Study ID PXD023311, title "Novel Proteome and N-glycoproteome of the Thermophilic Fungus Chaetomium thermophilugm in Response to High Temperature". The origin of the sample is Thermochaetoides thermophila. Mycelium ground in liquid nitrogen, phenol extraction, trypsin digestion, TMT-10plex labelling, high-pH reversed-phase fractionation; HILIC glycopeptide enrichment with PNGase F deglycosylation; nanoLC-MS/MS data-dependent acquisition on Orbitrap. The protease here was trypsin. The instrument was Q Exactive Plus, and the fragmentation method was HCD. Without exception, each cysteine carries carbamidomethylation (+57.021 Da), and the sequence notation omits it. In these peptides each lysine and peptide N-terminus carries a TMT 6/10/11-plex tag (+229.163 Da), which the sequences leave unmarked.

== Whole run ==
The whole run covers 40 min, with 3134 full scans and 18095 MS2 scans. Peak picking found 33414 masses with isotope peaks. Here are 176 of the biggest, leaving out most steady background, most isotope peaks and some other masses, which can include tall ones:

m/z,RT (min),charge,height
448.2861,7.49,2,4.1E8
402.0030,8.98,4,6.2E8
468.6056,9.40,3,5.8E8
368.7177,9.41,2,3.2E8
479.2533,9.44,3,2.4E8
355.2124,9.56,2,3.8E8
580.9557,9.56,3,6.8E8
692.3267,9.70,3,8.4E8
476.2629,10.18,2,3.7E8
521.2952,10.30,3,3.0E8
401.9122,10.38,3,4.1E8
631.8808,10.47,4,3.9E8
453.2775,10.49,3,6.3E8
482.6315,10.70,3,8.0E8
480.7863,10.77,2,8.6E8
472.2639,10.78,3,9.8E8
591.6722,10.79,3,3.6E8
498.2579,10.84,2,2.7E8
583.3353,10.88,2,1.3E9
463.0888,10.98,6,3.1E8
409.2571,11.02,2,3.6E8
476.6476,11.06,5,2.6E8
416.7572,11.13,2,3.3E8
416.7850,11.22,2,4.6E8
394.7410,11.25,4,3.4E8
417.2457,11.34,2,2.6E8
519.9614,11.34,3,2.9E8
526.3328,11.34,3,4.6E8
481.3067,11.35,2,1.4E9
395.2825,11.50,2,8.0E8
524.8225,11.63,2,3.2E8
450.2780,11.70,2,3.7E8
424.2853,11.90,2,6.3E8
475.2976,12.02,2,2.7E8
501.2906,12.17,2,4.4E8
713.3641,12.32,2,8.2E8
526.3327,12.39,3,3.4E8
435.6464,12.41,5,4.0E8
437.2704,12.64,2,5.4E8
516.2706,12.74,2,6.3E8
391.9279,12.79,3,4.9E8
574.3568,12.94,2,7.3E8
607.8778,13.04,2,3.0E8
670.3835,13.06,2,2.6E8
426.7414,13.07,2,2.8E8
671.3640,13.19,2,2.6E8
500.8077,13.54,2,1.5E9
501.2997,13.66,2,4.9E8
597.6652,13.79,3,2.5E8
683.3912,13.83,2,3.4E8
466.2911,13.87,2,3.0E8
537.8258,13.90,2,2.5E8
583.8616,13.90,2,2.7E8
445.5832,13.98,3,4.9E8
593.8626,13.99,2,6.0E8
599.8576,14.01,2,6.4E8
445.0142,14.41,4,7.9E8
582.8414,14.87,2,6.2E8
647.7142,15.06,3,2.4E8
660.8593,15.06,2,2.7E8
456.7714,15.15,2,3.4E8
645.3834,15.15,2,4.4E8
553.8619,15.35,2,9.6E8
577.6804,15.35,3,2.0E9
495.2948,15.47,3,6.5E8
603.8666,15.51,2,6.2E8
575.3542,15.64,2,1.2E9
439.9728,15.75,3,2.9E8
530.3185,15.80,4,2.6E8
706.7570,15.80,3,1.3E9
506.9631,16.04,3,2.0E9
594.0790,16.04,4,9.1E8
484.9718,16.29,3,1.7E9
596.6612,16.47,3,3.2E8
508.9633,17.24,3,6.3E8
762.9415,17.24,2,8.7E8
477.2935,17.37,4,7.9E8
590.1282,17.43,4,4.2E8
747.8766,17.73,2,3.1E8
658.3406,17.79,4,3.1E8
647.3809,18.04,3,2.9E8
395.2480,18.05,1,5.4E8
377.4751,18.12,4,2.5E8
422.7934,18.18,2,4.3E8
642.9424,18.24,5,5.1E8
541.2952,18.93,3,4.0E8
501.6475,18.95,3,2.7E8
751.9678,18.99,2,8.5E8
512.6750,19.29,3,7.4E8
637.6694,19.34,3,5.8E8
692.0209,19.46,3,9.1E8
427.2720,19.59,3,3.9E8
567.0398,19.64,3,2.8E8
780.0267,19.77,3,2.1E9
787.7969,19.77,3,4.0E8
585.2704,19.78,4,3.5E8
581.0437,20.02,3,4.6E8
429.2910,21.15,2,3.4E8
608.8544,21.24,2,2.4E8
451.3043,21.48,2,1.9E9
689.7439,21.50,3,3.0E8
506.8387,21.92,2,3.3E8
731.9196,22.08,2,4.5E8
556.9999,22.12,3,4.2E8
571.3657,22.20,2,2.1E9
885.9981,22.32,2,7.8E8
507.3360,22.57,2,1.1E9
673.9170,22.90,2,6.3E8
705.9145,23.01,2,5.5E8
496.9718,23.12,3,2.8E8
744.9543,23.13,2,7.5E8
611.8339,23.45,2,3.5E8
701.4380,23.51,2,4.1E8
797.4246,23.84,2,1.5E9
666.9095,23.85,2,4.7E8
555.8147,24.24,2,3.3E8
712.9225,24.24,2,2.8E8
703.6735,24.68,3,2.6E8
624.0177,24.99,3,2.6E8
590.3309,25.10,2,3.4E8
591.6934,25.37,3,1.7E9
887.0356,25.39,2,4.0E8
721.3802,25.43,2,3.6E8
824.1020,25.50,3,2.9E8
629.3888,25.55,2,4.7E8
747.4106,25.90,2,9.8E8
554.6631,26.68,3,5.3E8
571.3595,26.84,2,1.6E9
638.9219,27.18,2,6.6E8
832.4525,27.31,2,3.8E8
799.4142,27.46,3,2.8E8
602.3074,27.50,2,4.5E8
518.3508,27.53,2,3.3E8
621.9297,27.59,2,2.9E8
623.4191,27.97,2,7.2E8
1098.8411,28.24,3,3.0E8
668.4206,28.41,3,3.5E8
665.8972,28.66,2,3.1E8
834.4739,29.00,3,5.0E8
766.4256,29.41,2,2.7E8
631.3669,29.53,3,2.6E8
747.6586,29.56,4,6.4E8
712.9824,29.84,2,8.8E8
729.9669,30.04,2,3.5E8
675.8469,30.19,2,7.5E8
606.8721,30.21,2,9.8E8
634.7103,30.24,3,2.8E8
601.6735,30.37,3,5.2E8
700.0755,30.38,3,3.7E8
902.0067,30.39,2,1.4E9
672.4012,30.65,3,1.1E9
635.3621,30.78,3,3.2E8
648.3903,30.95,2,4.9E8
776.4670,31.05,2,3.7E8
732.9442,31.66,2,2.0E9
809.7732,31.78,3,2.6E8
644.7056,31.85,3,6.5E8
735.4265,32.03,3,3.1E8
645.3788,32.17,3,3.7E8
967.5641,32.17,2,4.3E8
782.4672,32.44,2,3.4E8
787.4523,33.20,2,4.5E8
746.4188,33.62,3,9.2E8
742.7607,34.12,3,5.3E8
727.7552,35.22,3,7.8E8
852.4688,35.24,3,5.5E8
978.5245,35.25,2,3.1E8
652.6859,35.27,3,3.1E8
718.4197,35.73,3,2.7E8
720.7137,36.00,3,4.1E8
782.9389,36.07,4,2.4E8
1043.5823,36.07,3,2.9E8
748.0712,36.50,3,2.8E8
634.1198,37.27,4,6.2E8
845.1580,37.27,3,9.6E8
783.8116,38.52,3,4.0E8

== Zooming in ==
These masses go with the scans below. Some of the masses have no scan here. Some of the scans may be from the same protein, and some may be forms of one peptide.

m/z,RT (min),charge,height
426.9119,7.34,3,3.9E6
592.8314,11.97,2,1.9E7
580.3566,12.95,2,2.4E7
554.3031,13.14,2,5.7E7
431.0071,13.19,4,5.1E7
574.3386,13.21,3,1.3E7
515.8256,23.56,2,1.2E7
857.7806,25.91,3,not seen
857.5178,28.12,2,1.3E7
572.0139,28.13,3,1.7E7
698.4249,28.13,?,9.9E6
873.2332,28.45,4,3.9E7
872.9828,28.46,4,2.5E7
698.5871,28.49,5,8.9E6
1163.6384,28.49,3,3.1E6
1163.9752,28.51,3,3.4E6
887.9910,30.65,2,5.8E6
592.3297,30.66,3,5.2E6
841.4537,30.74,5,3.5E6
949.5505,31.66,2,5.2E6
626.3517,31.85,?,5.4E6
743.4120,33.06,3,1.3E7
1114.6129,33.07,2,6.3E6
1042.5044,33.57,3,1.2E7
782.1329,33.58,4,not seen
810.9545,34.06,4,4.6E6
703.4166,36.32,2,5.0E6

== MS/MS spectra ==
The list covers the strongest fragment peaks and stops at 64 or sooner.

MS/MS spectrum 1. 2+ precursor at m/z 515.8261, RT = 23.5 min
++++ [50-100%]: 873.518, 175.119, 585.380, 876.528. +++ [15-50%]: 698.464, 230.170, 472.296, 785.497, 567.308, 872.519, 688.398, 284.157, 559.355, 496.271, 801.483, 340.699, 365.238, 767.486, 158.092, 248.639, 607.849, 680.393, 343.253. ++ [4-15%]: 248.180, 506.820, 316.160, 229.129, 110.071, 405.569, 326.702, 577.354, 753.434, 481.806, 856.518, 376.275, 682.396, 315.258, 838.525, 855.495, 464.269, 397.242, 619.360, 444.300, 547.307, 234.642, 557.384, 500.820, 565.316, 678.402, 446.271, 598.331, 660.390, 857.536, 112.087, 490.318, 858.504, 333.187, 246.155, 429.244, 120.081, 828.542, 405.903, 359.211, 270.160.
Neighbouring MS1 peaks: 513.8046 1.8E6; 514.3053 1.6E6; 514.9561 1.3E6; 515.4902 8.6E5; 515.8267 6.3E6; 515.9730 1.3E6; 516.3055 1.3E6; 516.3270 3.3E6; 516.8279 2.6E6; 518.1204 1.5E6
Possible sequences:
- LEILSAR [very high, 99%]
From: Chromosome transmission fidelity protein 4 (CTHT_0005470, G0RY54, Chaetomium thermophilum)
Annotation:
immonium R-NH3	112.087
y1-NH3	158.092
y1	175.119
y2-NH3	229.129
whole tag	230.170
y2	246.155
a1	315.258
y3-NH3	316.160
y3	333.187
b1	343.253
y4-NH3	429.244
a2	444.300
y4	446.271
b2	472.296
parent-H2O++	506.820
a3	557.384
y5	559.355
b3	585.380
y6	688.398
b4	698.464
b5-H2O	767.486
b5	785.497
b6-H2O	838.525

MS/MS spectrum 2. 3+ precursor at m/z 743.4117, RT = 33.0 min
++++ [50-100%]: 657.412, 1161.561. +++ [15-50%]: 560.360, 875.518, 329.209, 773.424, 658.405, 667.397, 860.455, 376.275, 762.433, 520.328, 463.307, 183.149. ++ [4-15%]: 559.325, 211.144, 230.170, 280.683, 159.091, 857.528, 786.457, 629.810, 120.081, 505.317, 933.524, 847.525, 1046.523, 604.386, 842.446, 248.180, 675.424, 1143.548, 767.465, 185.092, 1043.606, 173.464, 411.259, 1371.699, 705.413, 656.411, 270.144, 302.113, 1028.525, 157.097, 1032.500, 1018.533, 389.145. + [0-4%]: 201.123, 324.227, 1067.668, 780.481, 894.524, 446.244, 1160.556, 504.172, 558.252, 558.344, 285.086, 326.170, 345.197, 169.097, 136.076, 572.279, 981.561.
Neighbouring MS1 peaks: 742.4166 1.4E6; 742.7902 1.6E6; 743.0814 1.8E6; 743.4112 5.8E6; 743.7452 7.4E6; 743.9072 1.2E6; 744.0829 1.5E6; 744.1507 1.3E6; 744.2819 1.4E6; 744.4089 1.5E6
Possible sequences:
- DTIVDSWDPLLSPPSK [very high, 99%]
From: Putative oxysterol binding protein (CTHT_0010330, G0S0K4, Chaetomium thermophilum)
Annotation:
int. SP-CO	157.097
immonium W	159.091
int. PL-CO	183.149
int. SP	185.092
int. LS	201.123
int. PL	211.144
whole tag	230.170
y3++	280.683
int. WD	302.113
int. PLL	324.227
int. DPL	326.170
y4++	329.209
b1	345.197
y1	376.275
int. DSW	389.145
int. PLLS	411.259
b2	446.244
y2	463.307
int. DSWD	504.172
b3	559.325
y3	560.360
y4	657.412
b5	773.424
b6-H2O	842.446
y6	857.528
b6	860.455
b7-H2O	1028.525
y8	1067.668
b8-H2O	1143.548
b8	1161.561
b10	1371.699

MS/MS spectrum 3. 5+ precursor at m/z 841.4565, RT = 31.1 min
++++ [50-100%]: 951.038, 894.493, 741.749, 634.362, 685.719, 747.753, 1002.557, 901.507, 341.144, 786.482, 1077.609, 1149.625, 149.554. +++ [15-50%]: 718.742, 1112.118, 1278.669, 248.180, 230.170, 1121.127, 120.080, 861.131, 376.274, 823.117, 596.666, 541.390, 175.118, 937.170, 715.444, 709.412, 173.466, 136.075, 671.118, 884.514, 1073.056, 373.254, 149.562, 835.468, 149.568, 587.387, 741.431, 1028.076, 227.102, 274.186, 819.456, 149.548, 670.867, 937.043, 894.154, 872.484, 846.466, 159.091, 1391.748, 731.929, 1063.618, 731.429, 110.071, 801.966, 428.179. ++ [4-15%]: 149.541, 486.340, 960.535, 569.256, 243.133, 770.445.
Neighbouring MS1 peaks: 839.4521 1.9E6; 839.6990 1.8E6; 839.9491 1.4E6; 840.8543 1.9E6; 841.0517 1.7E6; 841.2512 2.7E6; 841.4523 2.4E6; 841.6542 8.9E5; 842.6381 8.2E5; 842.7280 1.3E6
Possible sequences: no peptide assigned

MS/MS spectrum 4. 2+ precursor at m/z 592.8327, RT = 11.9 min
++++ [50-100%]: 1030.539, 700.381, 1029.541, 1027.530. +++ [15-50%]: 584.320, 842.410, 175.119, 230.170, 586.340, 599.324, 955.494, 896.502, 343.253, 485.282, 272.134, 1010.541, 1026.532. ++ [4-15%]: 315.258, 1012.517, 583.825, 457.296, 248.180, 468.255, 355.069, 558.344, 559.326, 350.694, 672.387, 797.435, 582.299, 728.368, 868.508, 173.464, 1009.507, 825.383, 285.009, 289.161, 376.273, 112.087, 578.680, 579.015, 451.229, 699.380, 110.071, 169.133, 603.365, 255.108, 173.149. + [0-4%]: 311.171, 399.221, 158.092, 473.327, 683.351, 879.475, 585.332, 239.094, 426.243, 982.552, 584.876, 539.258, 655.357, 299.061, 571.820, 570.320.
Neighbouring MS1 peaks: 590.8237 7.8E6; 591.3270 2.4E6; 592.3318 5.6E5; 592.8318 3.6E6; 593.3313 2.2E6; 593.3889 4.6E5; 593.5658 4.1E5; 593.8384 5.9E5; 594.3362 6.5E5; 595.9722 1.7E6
Possible sequences:
- LNENPVNR [very high, 99%]
From: Trehalase (CTHT_0062430, G0SE50, Chaetomium thermophilum)
Annotation:
immonium R-NH3	112.087
y1-NH3	158.092
y1	175.119
whole tag	230.170
y2-NH3	272.134
y2	289.161
int. NPV	311.171
a1	315.258
b1	343.253
b2	457.296
y4-NH3	468.255
y4	485.282
a3	558.344
y5-NH3	582.299
parent-H2O++	583.825
parent-NH3++	584.320
b3	586.340
y5	599.324
a4	672.387
b4-NH3	683.351
b4	700.381
y6	728.368
b5	797.435
y7-NH3	825.383
y7	842.410
a6	868.508
b6-NH3	879.475
b6	896.502
a7	982.552
b7	1010.541

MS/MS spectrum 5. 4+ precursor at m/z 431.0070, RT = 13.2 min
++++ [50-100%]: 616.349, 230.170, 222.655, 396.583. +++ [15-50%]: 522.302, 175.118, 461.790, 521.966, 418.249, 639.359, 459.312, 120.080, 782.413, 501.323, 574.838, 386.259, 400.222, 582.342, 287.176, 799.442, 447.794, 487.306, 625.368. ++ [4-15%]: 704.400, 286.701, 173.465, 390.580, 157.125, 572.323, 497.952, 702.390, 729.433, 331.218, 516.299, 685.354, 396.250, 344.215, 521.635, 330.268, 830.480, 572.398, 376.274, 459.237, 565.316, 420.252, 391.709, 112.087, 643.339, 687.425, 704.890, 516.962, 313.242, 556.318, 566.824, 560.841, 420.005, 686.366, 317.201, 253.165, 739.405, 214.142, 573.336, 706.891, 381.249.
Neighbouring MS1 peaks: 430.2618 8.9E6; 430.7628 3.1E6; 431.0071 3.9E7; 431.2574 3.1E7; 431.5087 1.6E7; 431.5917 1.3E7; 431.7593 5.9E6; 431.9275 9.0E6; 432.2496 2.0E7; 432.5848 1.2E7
Possible sequences:
- STFKPEELRR [very high, 99%]
From: Importin subunit alpha (CTHT_0052900, G0SDT2, Chaetomium thermophilum)
Annotation:
immonium R-NH3	112.087
immonium F	120.080
y1	175.118
y3-NH3++	214.142
y3++	222.655
whole tag	230.170
y4++	287.176
b1	317.201
y2	331.218
y6-NH3++	391.709
y6++	400.222
b2	418.249
b4++	461.790
b9+++	516.299
y4-NH3	556.318
b3	565.316
b6++	574.838
b7++	639.359
y5-NH3	685.354
y5	702.390
y6-NH3	782.413
y6	799.442

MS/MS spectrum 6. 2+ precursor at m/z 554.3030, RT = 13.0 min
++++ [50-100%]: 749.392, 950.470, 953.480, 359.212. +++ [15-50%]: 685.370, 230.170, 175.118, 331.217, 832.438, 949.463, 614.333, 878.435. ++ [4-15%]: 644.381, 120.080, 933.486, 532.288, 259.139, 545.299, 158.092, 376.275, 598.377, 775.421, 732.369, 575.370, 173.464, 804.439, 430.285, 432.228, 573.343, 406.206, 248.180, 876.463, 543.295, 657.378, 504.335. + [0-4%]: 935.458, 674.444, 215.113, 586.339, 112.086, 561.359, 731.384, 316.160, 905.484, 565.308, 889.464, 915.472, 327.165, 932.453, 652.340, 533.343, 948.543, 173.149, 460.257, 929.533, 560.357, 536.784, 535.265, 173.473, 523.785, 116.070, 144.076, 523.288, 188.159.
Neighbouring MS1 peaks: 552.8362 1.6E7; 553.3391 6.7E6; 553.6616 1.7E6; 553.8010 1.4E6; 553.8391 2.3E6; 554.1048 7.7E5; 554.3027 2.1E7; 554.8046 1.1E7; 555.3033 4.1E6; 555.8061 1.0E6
Possible sequences:
- EPSAAFTR [very high, 99%]
From: Alpha-aminoadipate reductase (CTHT_0055440, G0SC05, Chaetomium thermophilum)
Annotation:
immonium R-NH3	112.086
immonium F	120.080
y1-NH3	158.092
y1	175.118
whole tag	230.170
y2-NH3	259.139
int. PSAA	327.165
a1	331.217
b1	359.212
y3-NH3	406.206
b3	543.295
parent-H2O++	545.299
y5	565.308
a4	586.339
b4	614.333
y6	652.340
a5	657.378
b5	685.370
y7-H2O	731.384
y7-NH3	732.369
y7	749.392
a6	804.439
b6	832.438
a7	905.484
b7-H2O	915.472
b7	933.486

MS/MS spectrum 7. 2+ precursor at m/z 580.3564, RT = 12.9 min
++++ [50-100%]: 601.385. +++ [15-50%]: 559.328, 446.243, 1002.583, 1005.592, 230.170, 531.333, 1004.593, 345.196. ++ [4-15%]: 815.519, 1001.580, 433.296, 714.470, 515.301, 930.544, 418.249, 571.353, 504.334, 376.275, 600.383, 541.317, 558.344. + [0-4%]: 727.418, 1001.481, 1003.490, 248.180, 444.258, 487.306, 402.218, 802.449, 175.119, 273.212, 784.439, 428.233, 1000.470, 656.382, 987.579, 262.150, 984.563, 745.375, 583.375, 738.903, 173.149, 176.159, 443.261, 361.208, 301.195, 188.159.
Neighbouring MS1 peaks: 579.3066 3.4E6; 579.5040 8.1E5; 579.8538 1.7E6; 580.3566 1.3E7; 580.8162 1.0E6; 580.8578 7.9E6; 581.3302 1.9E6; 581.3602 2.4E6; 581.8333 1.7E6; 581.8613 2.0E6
Possible sequences:
- DTIPAGK [very high, 99%]
From: Alpha-aminoadipate reductase (CTHT_0055440, G0SC05, Chaetomium thermophilum)
Annotation:
whole tag	230.170
y4++	301.195
b1	345.196
y1	376.275
a2	418.249
b2-H2O	428.233
y2	433.296
b2	446.243
y3-NH3	487.306
y3	504.334
a3	531.333
b3-H2O	541.317
b3	559.328
parent-H2O++	571.353
y4-H2O	583.375
y4	601.385
b4	656.382
y5	714.470
b5	727.418
b6	784.439
y6	815.519

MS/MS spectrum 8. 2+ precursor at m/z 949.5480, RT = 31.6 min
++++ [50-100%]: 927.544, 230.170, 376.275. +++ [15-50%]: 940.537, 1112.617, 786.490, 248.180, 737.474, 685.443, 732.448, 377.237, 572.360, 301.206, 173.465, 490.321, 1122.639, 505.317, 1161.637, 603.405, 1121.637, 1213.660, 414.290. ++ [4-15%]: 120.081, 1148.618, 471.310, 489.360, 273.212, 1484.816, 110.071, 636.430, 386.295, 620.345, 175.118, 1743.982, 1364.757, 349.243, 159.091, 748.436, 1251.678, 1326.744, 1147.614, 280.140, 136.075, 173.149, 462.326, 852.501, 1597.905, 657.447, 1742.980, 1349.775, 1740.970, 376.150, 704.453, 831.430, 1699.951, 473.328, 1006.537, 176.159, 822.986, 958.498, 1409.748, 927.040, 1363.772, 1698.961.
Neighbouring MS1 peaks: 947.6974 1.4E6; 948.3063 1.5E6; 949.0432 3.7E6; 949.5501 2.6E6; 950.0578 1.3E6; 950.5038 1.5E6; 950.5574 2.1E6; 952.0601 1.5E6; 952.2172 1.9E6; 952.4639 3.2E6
Possible sequences:
- ALGTLTPYDTFIK [high, 90%]
From: Trehalase (CTHT_0062430, G0SE50, Chaetomium thermophilum)
Annotation:
immonium F	120.081
immonium Y	136.075
whole tag	230.170
a1	273.212
b1	301.206
int. PYD	376.150
y1	376.275
a2	386.295
b2	414.290
b3	471.310
y2	489.360
b4	572.360
y3	636.430
a5	657.447
b5	685.443
y4	737.474
b6	786.490
y5	852.501
y7	1112.617
b9	1161.637
y8	1213.660
y9	1326.744
b11	1409.748
y11	1484.816
y12	1597.905

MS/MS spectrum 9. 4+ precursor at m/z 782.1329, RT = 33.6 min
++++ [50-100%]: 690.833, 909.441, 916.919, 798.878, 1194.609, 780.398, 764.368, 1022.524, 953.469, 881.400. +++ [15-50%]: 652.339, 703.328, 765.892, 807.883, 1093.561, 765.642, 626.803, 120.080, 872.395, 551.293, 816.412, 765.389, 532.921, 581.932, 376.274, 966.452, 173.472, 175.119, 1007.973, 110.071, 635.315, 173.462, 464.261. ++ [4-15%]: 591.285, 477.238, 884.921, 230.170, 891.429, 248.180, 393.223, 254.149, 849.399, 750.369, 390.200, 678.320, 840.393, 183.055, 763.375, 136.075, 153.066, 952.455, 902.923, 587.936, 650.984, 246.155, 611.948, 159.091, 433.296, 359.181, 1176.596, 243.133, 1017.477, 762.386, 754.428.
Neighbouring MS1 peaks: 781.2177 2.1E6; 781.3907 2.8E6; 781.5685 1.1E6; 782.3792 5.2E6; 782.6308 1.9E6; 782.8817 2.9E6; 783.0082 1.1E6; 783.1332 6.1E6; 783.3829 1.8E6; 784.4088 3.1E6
Possible sequences:
- CPTDLHPMAQFSM(+15.99)AVTALEQTSAFAR [very high, 99%]
From: Citrate synthase (CTHT_0008530, G0S029, Chaetomium thermophilum)
Annotation:
immonium H	110.071
immonium F	120.080
y1	175.119
whole tag	230.170
int. LE	243.133
y2	246.155
b1	390.200
y3	393.223
y4	464.261
b6++	477.238
y5	551.293
b8++	591.285
b9++	626.803
y6-NH3	635.315
y6	652.339
b10++	690.833
b4	703.328
y7-H2O	762.386
y7-NH3	763.375
b11++	764.368
y7	780.398
b12-H2O++	798.878
b12++	807.883
b5	816.412
b13-H2O++	872.395
b13++	881.400
y8-H2O	891.429
y8	909.441
b14++	916.919
b6	953.469
b15++	966.452
b16-H2O++	1007.973
y9	1022.524
y10	1093.561
y11-H2O	1176.596
y11	1194.609

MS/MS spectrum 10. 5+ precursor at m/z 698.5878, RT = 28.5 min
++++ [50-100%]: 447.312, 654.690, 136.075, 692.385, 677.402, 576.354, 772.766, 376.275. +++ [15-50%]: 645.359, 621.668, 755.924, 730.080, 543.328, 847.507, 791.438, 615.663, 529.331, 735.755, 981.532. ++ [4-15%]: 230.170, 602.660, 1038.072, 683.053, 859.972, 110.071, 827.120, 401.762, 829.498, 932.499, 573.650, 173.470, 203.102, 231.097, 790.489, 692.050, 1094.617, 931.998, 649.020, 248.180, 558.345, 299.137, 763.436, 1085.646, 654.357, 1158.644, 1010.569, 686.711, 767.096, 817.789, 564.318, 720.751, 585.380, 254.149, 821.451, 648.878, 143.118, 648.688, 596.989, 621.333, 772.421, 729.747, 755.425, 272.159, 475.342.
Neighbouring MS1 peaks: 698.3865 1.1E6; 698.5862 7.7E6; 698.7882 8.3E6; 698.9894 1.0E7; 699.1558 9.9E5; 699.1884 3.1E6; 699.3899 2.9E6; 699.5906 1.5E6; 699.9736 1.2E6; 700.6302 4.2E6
Possible sequences:
- TKNPWPNVDAHSGVLLQYYGLTEAK [very high, 99%]
From: Citrate synthase (CTHT_0008530, G0S029, Chaetomium thermophilum)
Annotation:
immonium H	110.071
immonium Y	136.075
int. TE-CO	203.102
whole tag	230.170
int. TE	231.097
int. GLT-H2O	254.149
int. GLT	272.159
y1	376.275
b3++	401.762
y2	447.312
b5++	543.328
y3-H2O	558.345
b11+++	573.650
y3	576.354
b12+++	602.660
b13+++	621.668
b7++	648.878
b14+++	654.690
y4	677.402
b15+++	692.385
b16+++	730.080
y11-H2O++	755.425
b9++	755.924
b17+++	772.766
y5	790.489
b10++	791.438
b18+++	827.120
y6-H2O	829.498
y6	847.507
b11++	859.972
b13++	931.998
b13++ 13C	932.499
b14++	981.532
y7	1010.569
b15++	1038.072
b5	1085.646
b16++	1094.617
b17++	1158.644

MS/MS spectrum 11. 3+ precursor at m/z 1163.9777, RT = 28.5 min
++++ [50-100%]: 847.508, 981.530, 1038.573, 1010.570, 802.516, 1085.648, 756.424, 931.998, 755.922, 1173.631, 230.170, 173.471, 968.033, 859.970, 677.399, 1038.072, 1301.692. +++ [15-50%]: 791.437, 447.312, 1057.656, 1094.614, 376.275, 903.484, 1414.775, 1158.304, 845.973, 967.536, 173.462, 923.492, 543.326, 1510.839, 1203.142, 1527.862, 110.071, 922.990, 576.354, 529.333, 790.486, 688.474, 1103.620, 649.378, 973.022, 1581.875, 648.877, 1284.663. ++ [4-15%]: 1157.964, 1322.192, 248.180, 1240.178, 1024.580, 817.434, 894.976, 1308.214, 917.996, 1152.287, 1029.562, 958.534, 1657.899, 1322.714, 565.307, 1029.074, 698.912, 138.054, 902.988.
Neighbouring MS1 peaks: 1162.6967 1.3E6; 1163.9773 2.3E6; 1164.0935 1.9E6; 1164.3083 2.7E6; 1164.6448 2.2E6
Possible sequences:
- TKNPWPNVDAHSGVLLQYYGLTEAK with an M+1 precursor [very high, 99%]
From: Citrate synthase (CTHT_0008530, G0S029, Chaetomium thermophilum)
Annotation:
immonium H	110.071
whole tag	230.170
y1	376.275
y2	447.312
b5++	543.326
y3	576.354
b7++	648.877
b7++ 13C	649.378
y4	677.399
b2	688.474
b9++	755.922
b9++ 13C	756.424
y5	790.486
b10++	791.437
b3	802.516
y6	847.508
b11++	859.970
b12-NH3++	894.976
b12++	903.484
b13-H2O++	922.990
b13-NH3++	923.492
b13++	931.998
b14-NH3++	973.022
b14++	981.530
y7	1010.570
b15-H2O++	1029.074
b15-NH3++	1029.562
b15++	1038.072
b15++ 13C	1038.573
a5	1057.656
b5	1085.648
b16++	1094.614
parent-NH3+++	1157.964
parent-NH3+++ 13C	1158.304
y8	1173.631
b18++	1240.178
y9-NH3	1284.663
y9	1301.692
y10	1414.775
b9	1510.839
y11	1527.862
b10	1581.875

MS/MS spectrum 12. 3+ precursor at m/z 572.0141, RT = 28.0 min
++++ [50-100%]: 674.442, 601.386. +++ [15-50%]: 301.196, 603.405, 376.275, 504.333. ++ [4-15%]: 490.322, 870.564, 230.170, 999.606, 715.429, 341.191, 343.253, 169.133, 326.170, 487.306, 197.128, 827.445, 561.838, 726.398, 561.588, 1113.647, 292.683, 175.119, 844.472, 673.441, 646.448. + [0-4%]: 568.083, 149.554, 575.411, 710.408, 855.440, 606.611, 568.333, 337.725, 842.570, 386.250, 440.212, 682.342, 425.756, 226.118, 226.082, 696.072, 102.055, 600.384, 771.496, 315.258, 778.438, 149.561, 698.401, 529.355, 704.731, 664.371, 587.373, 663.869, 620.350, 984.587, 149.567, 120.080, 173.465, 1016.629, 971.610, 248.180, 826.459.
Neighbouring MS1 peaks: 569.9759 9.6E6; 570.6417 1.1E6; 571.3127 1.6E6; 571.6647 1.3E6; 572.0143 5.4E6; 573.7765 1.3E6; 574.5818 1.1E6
Possible sequences:
- LFLAPVENPQK [very high, 99%]
From: Methyltransferase-like protein (CTHT_0018290, G0S2S3, Chaetomium thermophilum)
Annotation:
immonium E	102.055
immonium F	120.080
int. PV-CO	169.133
int. PV	197.128
int. PQ	226.118
whole tag	230.170
y3-NH3++	292.683
y3++	301.196
a1	315.258
int. PVE	326.170
b1	343.253
y1	376.275
int. PVEN	440.212
y2-NH3	487.306
b2	490.322
y2	504.333
a3	575.411
y3	601.386
b3	603.405
a4	646.448
b4	674.442
y4-NH3	698.401
y4	715.429
b5	771.496
y5-H2O	826.459
y5-NH3	827.445
a6	842.570
y5	844.472
b6	870.564
a7	971.610
b7	999.606
b8	1113.647

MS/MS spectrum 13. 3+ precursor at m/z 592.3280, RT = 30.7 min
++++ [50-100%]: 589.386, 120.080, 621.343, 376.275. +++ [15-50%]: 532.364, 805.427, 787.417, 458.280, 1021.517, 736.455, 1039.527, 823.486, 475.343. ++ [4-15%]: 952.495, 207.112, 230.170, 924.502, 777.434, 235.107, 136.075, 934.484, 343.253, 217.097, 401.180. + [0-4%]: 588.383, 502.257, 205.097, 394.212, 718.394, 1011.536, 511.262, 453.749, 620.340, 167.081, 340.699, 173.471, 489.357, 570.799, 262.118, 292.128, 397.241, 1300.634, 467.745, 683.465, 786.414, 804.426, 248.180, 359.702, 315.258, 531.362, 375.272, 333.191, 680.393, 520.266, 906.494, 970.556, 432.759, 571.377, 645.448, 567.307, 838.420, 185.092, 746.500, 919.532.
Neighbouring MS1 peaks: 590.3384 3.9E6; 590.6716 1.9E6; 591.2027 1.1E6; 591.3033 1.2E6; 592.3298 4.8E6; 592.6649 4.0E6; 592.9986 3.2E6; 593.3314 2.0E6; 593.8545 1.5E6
Possible sequences:
- IDYPSFSFGGVK [very high, 99%]
From: Protein-lysine N-methyltransferase EFM4 (EFM4, G0S6J0, Chaetomium thermophilum)
Annotation:
immonium F	120.080
immonium Y	136.075
int. PS-H2O	167.081
int. PS	185.092
int. FG	205.097
int. SF-CO	207.112
int. SF-H2O	217.097
whole tag	230.170
int. SF	235.107
int. FGG	262.118
int. SFG	292.128
a1	315.258
b1	343.253
y1	376.275
b2	458.280
y2	475.343
y3	532.364
y4-H2O	571.377
y4	589.386
b3	621.343
b4	718.394
y5	736.455
a5	777.434
b5-H2O	787.417
b5	805.427
y6	823.486
a6	924.502
b6-H2O	934.484
b6	952.495
y7	970.556
a7	1011.536
b7-H2O	1021.517
b7	1039.527
b10	1300.634

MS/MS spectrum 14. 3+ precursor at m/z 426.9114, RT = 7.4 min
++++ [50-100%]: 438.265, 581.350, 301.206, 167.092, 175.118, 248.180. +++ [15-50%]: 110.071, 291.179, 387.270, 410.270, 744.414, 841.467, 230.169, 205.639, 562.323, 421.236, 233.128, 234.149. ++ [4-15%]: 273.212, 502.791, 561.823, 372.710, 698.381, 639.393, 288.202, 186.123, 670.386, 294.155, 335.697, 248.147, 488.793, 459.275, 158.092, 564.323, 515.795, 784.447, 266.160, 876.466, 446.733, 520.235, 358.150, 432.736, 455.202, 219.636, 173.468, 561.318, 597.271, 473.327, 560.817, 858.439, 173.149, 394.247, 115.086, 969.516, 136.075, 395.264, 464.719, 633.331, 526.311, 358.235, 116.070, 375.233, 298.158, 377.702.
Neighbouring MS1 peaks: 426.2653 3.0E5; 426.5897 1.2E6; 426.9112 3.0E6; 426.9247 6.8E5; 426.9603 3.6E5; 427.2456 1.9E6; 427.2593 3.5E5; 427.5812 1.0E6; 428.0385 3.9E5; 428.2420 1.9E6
Possible sequences: not identified

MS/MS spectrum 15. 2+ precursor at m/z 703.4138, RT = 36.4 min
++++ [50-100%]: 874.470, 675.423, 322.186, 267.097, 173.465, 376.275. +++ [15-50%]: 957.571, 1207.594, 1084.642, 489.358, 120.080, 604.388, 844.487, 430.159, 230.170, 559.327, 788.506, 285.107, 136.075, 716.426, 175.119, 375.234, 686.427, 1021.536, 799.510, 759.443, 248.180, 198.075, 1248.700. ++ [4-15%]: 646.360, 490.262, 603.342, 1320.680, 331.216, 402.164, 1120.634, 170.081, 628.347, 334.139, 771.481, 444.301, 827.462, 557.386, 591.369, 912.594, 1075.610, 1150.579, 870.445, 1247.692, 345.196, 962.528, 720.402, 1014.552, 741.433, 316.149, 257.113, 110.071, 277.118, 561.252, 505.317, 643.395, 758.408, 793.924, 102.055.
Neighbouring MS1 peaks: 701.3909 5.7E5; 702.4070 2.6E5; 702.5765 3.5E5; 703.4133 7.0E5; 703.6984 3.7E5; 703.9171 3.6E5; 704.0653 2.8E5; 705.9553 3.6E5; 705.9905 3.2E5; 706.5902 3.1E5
Possible sequences:
- TILELLGDFR [very high, 99%]
From: Uncharacterized protein (CTHT_0034430, G0S6C6, Chaetomium thermophilum)
Annotation:
immonium E	102.055
immonium F	120.080
y1	175.119
whole tag	230.170
y2	322.186
b1	331.216
b2	444.301
b3	557.386
b4	686.427
y6	720.402
b5	799.510
b6	912.594
y8	962.528
y9	1075.610
b8	1084.642
Apparently also in the isolation window: DTISLDFEGLIADIK, charge 3, m/z 703.40; its peaks: y1 376.275, y2 489.358, b3 559.327, y3 604.388, b4 646.360, y4 675.423, b5 759.443, y5 788.506, b6 874.470, b7 1021.536, b8 1150.579, b9 1207.594, b10 1320.680

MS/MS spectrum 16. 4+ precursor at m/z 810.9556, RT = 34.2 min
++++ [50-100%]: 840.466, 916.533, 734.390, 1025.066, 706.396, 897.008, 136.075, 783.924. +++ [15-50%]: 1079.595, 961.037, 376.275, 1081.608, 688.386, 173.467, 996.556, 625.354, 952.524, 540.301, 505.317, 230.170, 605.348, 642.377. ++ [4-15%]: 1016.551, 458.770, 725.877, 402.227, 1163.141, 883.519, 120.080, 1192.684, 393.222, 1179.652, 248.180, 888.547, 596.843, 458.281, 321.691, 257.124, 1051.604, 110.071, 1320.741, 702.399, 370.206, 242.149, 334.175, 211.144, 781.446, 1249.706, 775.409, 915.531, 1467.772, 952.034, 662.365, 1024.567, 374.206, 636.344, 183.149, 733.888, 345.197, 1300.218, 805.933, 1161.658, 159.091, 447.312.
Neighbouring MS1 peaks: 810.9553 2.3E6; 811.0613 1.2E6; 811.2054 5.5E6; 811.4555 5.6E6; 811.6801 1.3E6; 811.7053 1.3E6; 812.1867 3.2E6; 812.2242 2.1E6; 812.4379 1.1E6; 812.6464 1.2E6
Possible sequences:
- DIFTPLYLGAQLLVPSREDIQHEK [very high, 99%]
From: Alpha-aminoadipate reductase (CTHT_0055440, G0SC05, Chaetomium thermophilum)
Annotation:
immonium H	110.071
immonium F	120.080
immonium Y	136.075
int. PL-CO	183.149
int. PL	211.144
whole tag	230.170
int. QL	242.149
int. GAQ	257.124
y3++	321.691
int. YLG	334.175
b1	345.197
int. LGAQ	370.206
int. PLY	374.206
y1	376.275
b2	458.281
y2	505.317
b3	605.348
y3-NH3	625.354
y3	642.377
b4-H2O	688.386
b4	706.396
y10-NH3++	725.877
y10++	734.390
y11-NH3++	775.409
y11++	783.924
y12++	840.466
y5	883.519
y13++	897.008
b6	916.533
y14-H2O++	952.034
y14-NH3++	952.524
y14++	961.037
y15++	996.556
y16-NH3++	1016.551
y16++	1025.066
a7	1051.604
b7	1079.595
y17++	1081.608
y18++	1163.141
b19++	1179.652
b8	1192.684
b9	1249.706
b21++	1300.218
b10	1320.741
y10	1467.772

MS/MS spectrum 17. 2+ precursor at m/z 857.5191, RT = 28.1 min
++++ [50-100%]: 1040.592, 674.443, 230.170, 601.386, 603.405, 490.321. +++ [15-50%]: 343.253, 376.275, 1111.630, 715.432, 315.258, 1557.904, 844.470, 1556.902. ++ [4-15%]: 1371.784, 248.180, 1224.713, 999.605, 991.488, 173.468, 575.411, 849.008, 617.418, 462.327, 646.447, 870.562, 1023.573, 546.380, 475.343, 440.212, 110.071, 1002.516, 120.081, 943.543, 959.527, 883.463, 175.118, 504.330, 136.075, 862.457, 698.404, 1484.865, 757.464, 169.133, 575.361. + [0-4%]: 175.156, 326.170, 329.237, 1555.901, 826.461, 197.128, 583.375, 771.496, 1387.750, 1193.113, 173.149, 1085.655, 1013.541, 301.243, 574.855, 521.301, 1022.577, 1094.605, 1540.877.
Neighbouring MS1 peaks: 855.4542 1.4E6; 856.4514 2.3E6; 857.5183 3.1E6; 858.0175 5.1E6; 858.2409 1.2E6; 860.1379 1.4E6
The same neutral mass as scan 12, at another charge and at about the same time. Shared peaks include that scan's b5, b6, b7, y1, y2, y3, y4 and y5.
Possible sequences:
- LFLAPVENPQK [very high, 99%]
From: Methyltransferase-like protein (CTHT_0018290, G0S2S3, Chaetomium thermophilum)
Annotation:
immonium F	120.081
int. PV-CO	169.133
int. PV	197.128
whole tag	230.170
a1	315.258
int. PVE	326.170
b1	343.253
y1	376.275
int. PVEN	440.212
a2	462.327
b2	490.321
y2	504.330
a3	575.411
y3-H2O	583.375
y3	601.386
b3	603.405
a4	646.447
b4	674.443
y4-NH3	698.404
y4	715.432
b5	771.496
y5-H2O	826.461
y5	844.470
parent-NH3++	849.008
b6	870.562
y6	943.543
b7	999.605
y7-H2O	1022.577
y7-NH3	1023.573
y7	1040.592
y8-NH3	1094.605
y8	1111.630
y9	1224.713
y10	1371.784

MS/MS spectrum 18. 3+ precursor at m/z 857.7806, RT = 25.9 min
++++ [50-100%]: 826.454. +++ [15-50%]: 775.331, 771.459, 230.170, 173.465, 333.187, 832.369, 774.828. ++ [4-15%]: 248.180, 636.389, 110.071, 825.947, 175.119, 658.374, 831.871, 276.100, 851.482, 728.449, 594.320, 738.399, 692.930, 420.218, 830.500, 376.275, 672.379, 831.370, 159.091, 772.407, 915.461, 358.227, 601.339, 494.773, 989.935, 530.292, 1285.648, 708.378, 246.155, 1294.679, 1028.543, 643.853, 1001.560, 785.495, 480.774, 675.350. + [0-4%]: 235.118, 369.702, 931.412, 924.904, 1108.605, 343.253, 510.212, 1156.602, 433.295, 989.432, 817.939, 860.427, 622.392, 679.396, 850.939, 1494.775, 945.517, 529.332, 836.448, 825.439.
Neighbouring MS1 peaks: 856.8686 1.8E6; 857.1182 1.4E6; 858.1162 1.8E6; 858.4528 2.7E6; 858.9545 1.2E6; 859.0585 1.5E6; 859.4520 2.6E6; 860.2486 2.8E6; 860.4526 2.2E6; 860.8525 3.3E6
Possible sequences:
- EIEHLHAQVEQLQN(+0.98)AIANQR [moderate, 70%]
- EIEHLHAQVEQLQ(+0.98)NAIANQR [very low, 15%]
The fragments leave the site open.
From: Protein-lysine N-methyltransferase EFM4 (EFM4, G0S6J0, Chaetomium thermophilum)
Annotation (best match):
immonium H	110.071
y1	175.119
whole tag	230.170
b4++	369.702
b6++	494.773
b7++	530.292
b8++	594.320
b3	601.339
b9++	643.853
y6	672.379
b10++	708.378
b4	738.399
b11++	772.407
b5	851.482
y8	915.461
y9	1028.543
y10	1156.602
y11	1285.648
y13-H2O	1494.775

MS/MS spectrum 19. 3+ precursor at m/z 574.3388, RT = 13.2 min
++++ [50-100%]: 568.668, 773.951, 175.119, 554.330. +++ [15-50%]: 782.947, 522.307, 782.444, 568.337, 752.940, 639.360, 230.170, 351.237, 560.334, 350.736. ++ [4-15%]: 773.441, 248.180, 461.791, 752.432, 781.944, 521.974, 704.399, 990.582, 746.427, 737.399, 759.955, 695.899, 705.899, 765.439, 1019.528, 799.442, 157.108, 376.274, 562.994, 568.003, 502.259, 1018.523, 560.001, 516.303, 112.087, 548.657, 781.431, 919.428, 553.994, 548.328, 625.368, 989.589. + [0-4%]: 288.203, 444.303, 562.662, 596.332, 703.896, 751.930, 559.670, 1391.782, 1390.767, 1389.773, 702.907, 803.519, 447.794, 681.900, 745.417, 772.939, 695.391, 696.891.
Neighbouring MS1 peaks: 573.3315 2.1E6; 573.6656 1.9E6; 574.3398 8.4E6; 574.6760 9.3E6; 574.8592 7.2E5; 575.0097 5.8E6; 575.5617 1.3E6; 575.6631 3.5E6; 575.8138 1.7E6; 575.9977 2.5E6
Same neutral mass as scan 5, at another charge and at about the same time. The peaks in common include that scan's b4++, b7++, y1 and y6.
Possible sequences:
- STFKPEELRR [high, 90%]
From: Importin subunit alpha (CTHT_0052900, G0SDT2, Chaetomium thermophilum)
Annotation:
immonium R-NH3	112.087
y1-H2O	157.108
y1	175.119
whole tag	230.170
y3	444.303
b4++	461.791
parent-H2O+++	568.337
parent-NH3+++	568.668
b7++	639.360
b8++	695.899
y9++	702.907
b9-NH3++	765.439
b9++	773.951
y6-H2O	781.431
y6	799.442

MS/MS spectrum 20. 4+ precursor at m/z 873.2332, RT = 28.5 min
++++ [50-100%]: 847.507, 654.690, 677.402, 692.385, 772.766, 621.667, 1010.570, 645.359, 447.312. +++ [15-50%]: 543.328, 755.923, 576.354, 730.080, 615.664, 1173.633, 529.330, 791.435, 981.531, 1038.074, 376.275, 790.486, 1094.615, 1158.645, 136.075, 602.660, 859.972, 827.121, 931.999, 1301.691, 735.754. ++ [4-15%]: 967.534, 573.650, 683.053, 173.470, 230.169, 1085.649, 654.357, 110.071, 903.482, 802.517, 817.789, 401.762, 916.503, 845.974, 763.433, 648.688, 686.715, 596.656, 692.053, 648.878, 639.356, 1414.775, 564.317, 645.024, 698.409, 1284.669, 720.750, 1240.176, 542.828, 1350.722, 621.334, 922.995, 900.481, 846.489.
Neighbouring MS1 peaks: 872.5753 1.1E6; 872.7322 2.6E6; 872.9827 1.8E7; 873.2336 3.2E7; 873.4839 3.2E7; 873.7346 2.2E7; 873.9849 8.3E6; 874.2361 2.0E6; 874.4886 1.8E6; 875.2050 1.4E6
Possible sequences:
- TKNPWPNVDAHSGVLLQYYGLTEAK with an M+1 precursor [very high, 99%]
From: Citrate synthase (CTHT_0008530, G0S029, Chaetomium thermophilum)
Annotation:
immonium H	110.071
immonium Y	136.075
whole tag	230.169
y1	376.275
b3++	401.762
y2	447.312
b5++	543.328
b11+++	573.650
y3	576.354
b12+++	602.660
b13+++	621.667
b7++	648.878
b14+++	654.690
y4	677.402
b15+++	692.385
b8++	698.409
b16+++	730.080
b9++	755.923
b17+++	772.766
y5	790.486
b10++	791.435
b3	802.517
b18+++	827.121
y6	847.507
b11++	859.972
b20+++	900.481
b12++	903.482
b13-H2O++	922.995
b13++	931.999
b14++	981.531
y7	1010.570
b15++	1038.074
b5	1085.649
b16++	1094.615
b17++	1158.645
y8	1173.633
b18++	1240.176
y9-NH3	1284.669
y9	1301.691
y10	1414.775

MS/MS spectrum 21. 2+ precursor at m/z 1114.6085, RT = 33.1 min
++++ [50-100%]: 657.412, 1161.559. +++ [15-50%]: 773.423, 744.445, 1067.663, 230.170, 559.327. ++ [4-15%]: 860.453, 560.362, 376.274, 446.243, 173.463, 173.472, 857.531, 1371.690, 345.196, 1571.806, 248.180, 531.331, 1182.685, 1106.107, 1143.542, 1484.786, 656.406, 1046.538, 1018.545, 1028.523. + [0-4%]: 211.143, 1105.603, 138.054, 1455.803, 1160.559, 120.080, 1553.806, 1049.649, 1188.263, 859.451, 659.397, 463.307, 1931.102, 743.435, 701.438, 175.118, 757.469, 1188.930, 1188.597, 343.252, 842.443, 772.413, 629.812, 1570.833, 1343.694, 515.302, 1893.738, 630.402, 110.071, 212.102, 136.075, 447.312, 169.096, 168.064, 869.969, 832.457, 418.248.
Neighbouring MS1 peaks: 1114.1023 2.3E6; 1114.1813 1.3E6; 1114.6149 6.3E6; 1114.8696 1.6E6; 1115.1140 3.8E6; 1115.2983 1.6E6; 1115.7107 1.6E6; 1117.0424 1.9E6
Same neutral mass as scan 2, at another charge and at about the same time. Recurring here: scan 2's b8, b10, y1, y2, y3, y4, y6 and y8.
Possible sequences:
- DTIVDSWDPLLSPPSK [very high, 99%]
From: Putative oxysterol binding protein (CTHT_0010330, G0S0K4, Chaetomium thermophilum)
Annotation:
int. PL	211.143
whole tag	230.170
b1	345.196
y1	376.274
a2	418.248
b2	446.243
y2	463.307
a3	531.331
b3	559.327
y3	560.362
y4	657.412
y5	744.445
b5	773.423
a6	832.457
b6-H2O	842.443
y6	857.531
b6	860.453
b7-H2O	1028.523
b7	1046.538
y8-H2O	1049.649
y8	1067.663
parent-H2O++	1105.603
parent-NH3++	1106.107
b8-H2O	1143.542
b8	1161.559
y9	1182.685
a10	1343.694
b10	1371.690
y11	1455.803
b11	1484.786
b12-H2O	1553.806
y12	1570.833
b12	1571.806

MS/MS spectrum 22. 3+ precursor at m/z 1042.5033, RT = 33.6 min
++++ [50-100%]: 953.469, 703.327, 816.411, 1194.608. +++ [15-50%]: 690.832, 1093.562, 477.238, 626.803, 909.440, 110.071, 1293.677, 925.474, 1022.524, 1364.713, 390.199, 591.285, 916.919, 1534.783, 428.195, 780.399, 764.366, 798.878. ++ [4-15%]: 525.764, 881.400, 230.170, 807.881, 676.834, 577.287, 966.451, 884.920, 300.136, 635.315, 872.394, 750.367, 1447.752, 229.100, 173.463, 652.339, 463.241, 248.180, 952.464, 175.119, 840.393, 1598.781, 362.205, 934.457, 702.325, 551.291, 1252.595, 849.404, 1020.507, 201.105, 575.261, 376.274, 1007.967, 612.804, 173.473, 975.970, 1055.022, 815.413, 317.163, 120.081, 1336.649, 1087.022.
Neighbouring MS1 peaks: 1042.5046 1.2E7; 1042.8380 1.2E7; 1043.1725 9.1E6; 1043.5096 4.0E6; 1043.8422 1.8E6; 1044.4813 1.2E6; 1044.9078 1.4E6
The same neutral mass as scan 9, at another charge and at about the same time. Recurring here: scan 9's y1, y5, y6, y7, y8, y9, y10 and y11.
Possible sequences:
- CPTDLHPMAQFSM(+15.99)AVTALEQTSAFAR [very high, 99%]
From: Citrate synthase (CTHT_0008530, G0S029, Chaetomium thermophilum)
Annotation:
immonium H	110.071
immonium F	120.081
y1	175.119
int. PM-CO	201.105
int. PM	229.100
whole tag	230.170
int. PMA	300.136
a1	362.205
b1	390.199
int. PMAQ	428.195
b6++	477.238
b7++	525.764
y5	551.291
int. PMAQF	575.261
b8++	591.285
b9++	626.803
y6-NH3	635.315
y6	652.339
b10++	690.832
b4	703.327
b11++	764.366
y7	780.399
b12-H2O++	798.878
b12++	807.881
b5	816.411
b13-H2O++	872.394
b13++	881.400
y8	909.440
b14++	916.919
a6	925.474
b6	953.469
b15++	966.451
b16-H2O++	1007.967
y9	1022.524
y20-CH4SO++	1055.022
y20++	1087.022
y10	1093.562
y11	1194.608
b9	1252.595
y12	1293.677
y13	1364.713
y14-CH4SO	1447.752
y15-CH4SO	1534.783
y15	1598.781

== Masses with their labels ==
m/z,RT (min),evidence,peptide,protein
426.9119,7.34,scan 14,no label,-
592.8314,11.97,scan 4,LNENPVNR,Trehalase (G0SE50)
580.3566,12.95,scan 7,DTIPAGK,Alpha-aminoadipate reductase (G0SC05)
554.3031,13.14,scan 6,EPSAAFTR,Alpha-aminoadipate reductase (G0SC05)
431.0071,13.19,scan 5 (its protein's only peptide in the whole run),STFKPEELRR,Importin subunit alpha (G0SDT2) (rests on one peptide)
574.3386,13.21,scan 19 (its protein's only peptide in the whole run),STFKPEELRR,Importin subunit alpha (G0SDT2) (rests on one peptide)
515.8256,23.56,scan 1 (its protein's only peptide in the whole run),LEILSAR,Chromosome transmission fidelity protein 4 (G0RY54) (rests on one peptide)
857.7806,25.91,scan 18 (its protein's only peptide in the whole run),EIEHLHAQVEQLQN(+0.98)AIANQR (site uncertain),EFM4 (rests on one peptide)
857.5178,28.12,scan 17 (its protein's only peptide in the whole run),LFLAPVENPQK,Methyltransferase-like protein (G0S2S3) (rests on one peptide)
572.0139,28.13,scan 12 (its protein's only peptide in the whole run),LFLAPVENPQK,Methyltransferase-like protein (G0S2S3) (rests on one peptide)
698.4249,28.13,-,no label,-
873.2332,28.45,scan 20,TKNPWPNVDAHSGVLLQYYGLTEAK with an M+1 precursor,Citrate synthase (G0S029)
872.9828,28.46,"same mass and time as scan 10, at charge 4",TKNPWPNVDAHSGVLLQYYGLTEAK,Citrate synthase (G0S029)
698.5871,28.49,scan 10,TKNPWPNVDAHSGVLLQYYGLTEAK,Citrate synthase (G0S029)
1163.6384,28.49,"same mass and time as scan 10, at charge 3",TKNPWPNVDAHSGVLLQYYGLTEAK,Citrate synthase (G0S029)
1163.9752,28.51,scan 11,TKNPWPNVDAHSGVLLQYYGLTEAK with an M+1 precursor,Citrate synthase (G0S029)
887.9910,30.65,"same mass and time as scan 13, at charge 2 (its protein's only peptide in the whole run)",IDYPSFSFGGVK,EFM4 (rests on one peptide)
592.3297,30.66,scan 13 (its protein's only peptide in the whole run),IDYPSFSFGGVK,EFM4 (rests on one peptide)
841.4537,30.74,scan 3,no label,-
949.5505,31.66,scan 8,ALGTLTPYDTFIK,Trehalase (G0SE50)
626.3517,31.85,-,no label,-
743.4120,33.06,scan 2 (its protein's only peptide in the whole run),DTIVDSWDPLLSPPSK,Putative oxysterol binding protein (G0S0K4) (rests on one peptide)
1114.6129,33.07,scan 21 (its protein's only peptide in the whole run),DTIVDSWDPLLSPPSK,Putative oxysterol binding protein (G0S0K4) (rests on one peptide)
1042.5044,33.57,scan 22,CPTDLHPMAQFSM(+15.99)AVTALEQTSAFAR,Citrate synthase (G0S029)
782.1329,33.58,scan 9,CPTDLHPMAQFSM(+15.99)AVTALEQTSAFAR,Citrate synthase (G0S029)
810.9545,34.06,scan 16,DIFTPLYLGAQLLVPSREDIQHEK,Alpha-aminoadipate reductase (G0SC05)
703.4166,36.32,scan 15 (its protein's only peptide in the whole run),TILELLGDFR,Uncharacterized protein (G0S6C6) (rests on one peptide)

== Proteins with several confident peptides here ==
- Scans 4 and 8: 2 peptides of Trehalase (CTHT_0062430, G0SE50, Chaetomium thermophilum). These scans cover residues 175-182 and 730-742 of its 756 residues.
- Scans 6, 7 and 16: 3 peptides of Alpha-aminoadipate reductase (CTHT_0055440, G0SC05, Chaetomium thermophilum). These scans cover residues 254-277, 372-378 and 791-798 of its 1176 residues.
- Scans 9, 10, 11, 20 and 22: 2 peptides of Citrate synthase (CTHT_0008530, G0S029, Chaetomium thermophilum). These scans cover residues 167-192 and 403-427 of its 473 residues.
- Scans 13 and 18: 2 peptides of Protein-lysine N-methyltransferase EFM4 (EFM4, G0S6J0, Chaetomium thermophilum). These scans cover residues 644-663 and 1212-1223 of its 1237 residues.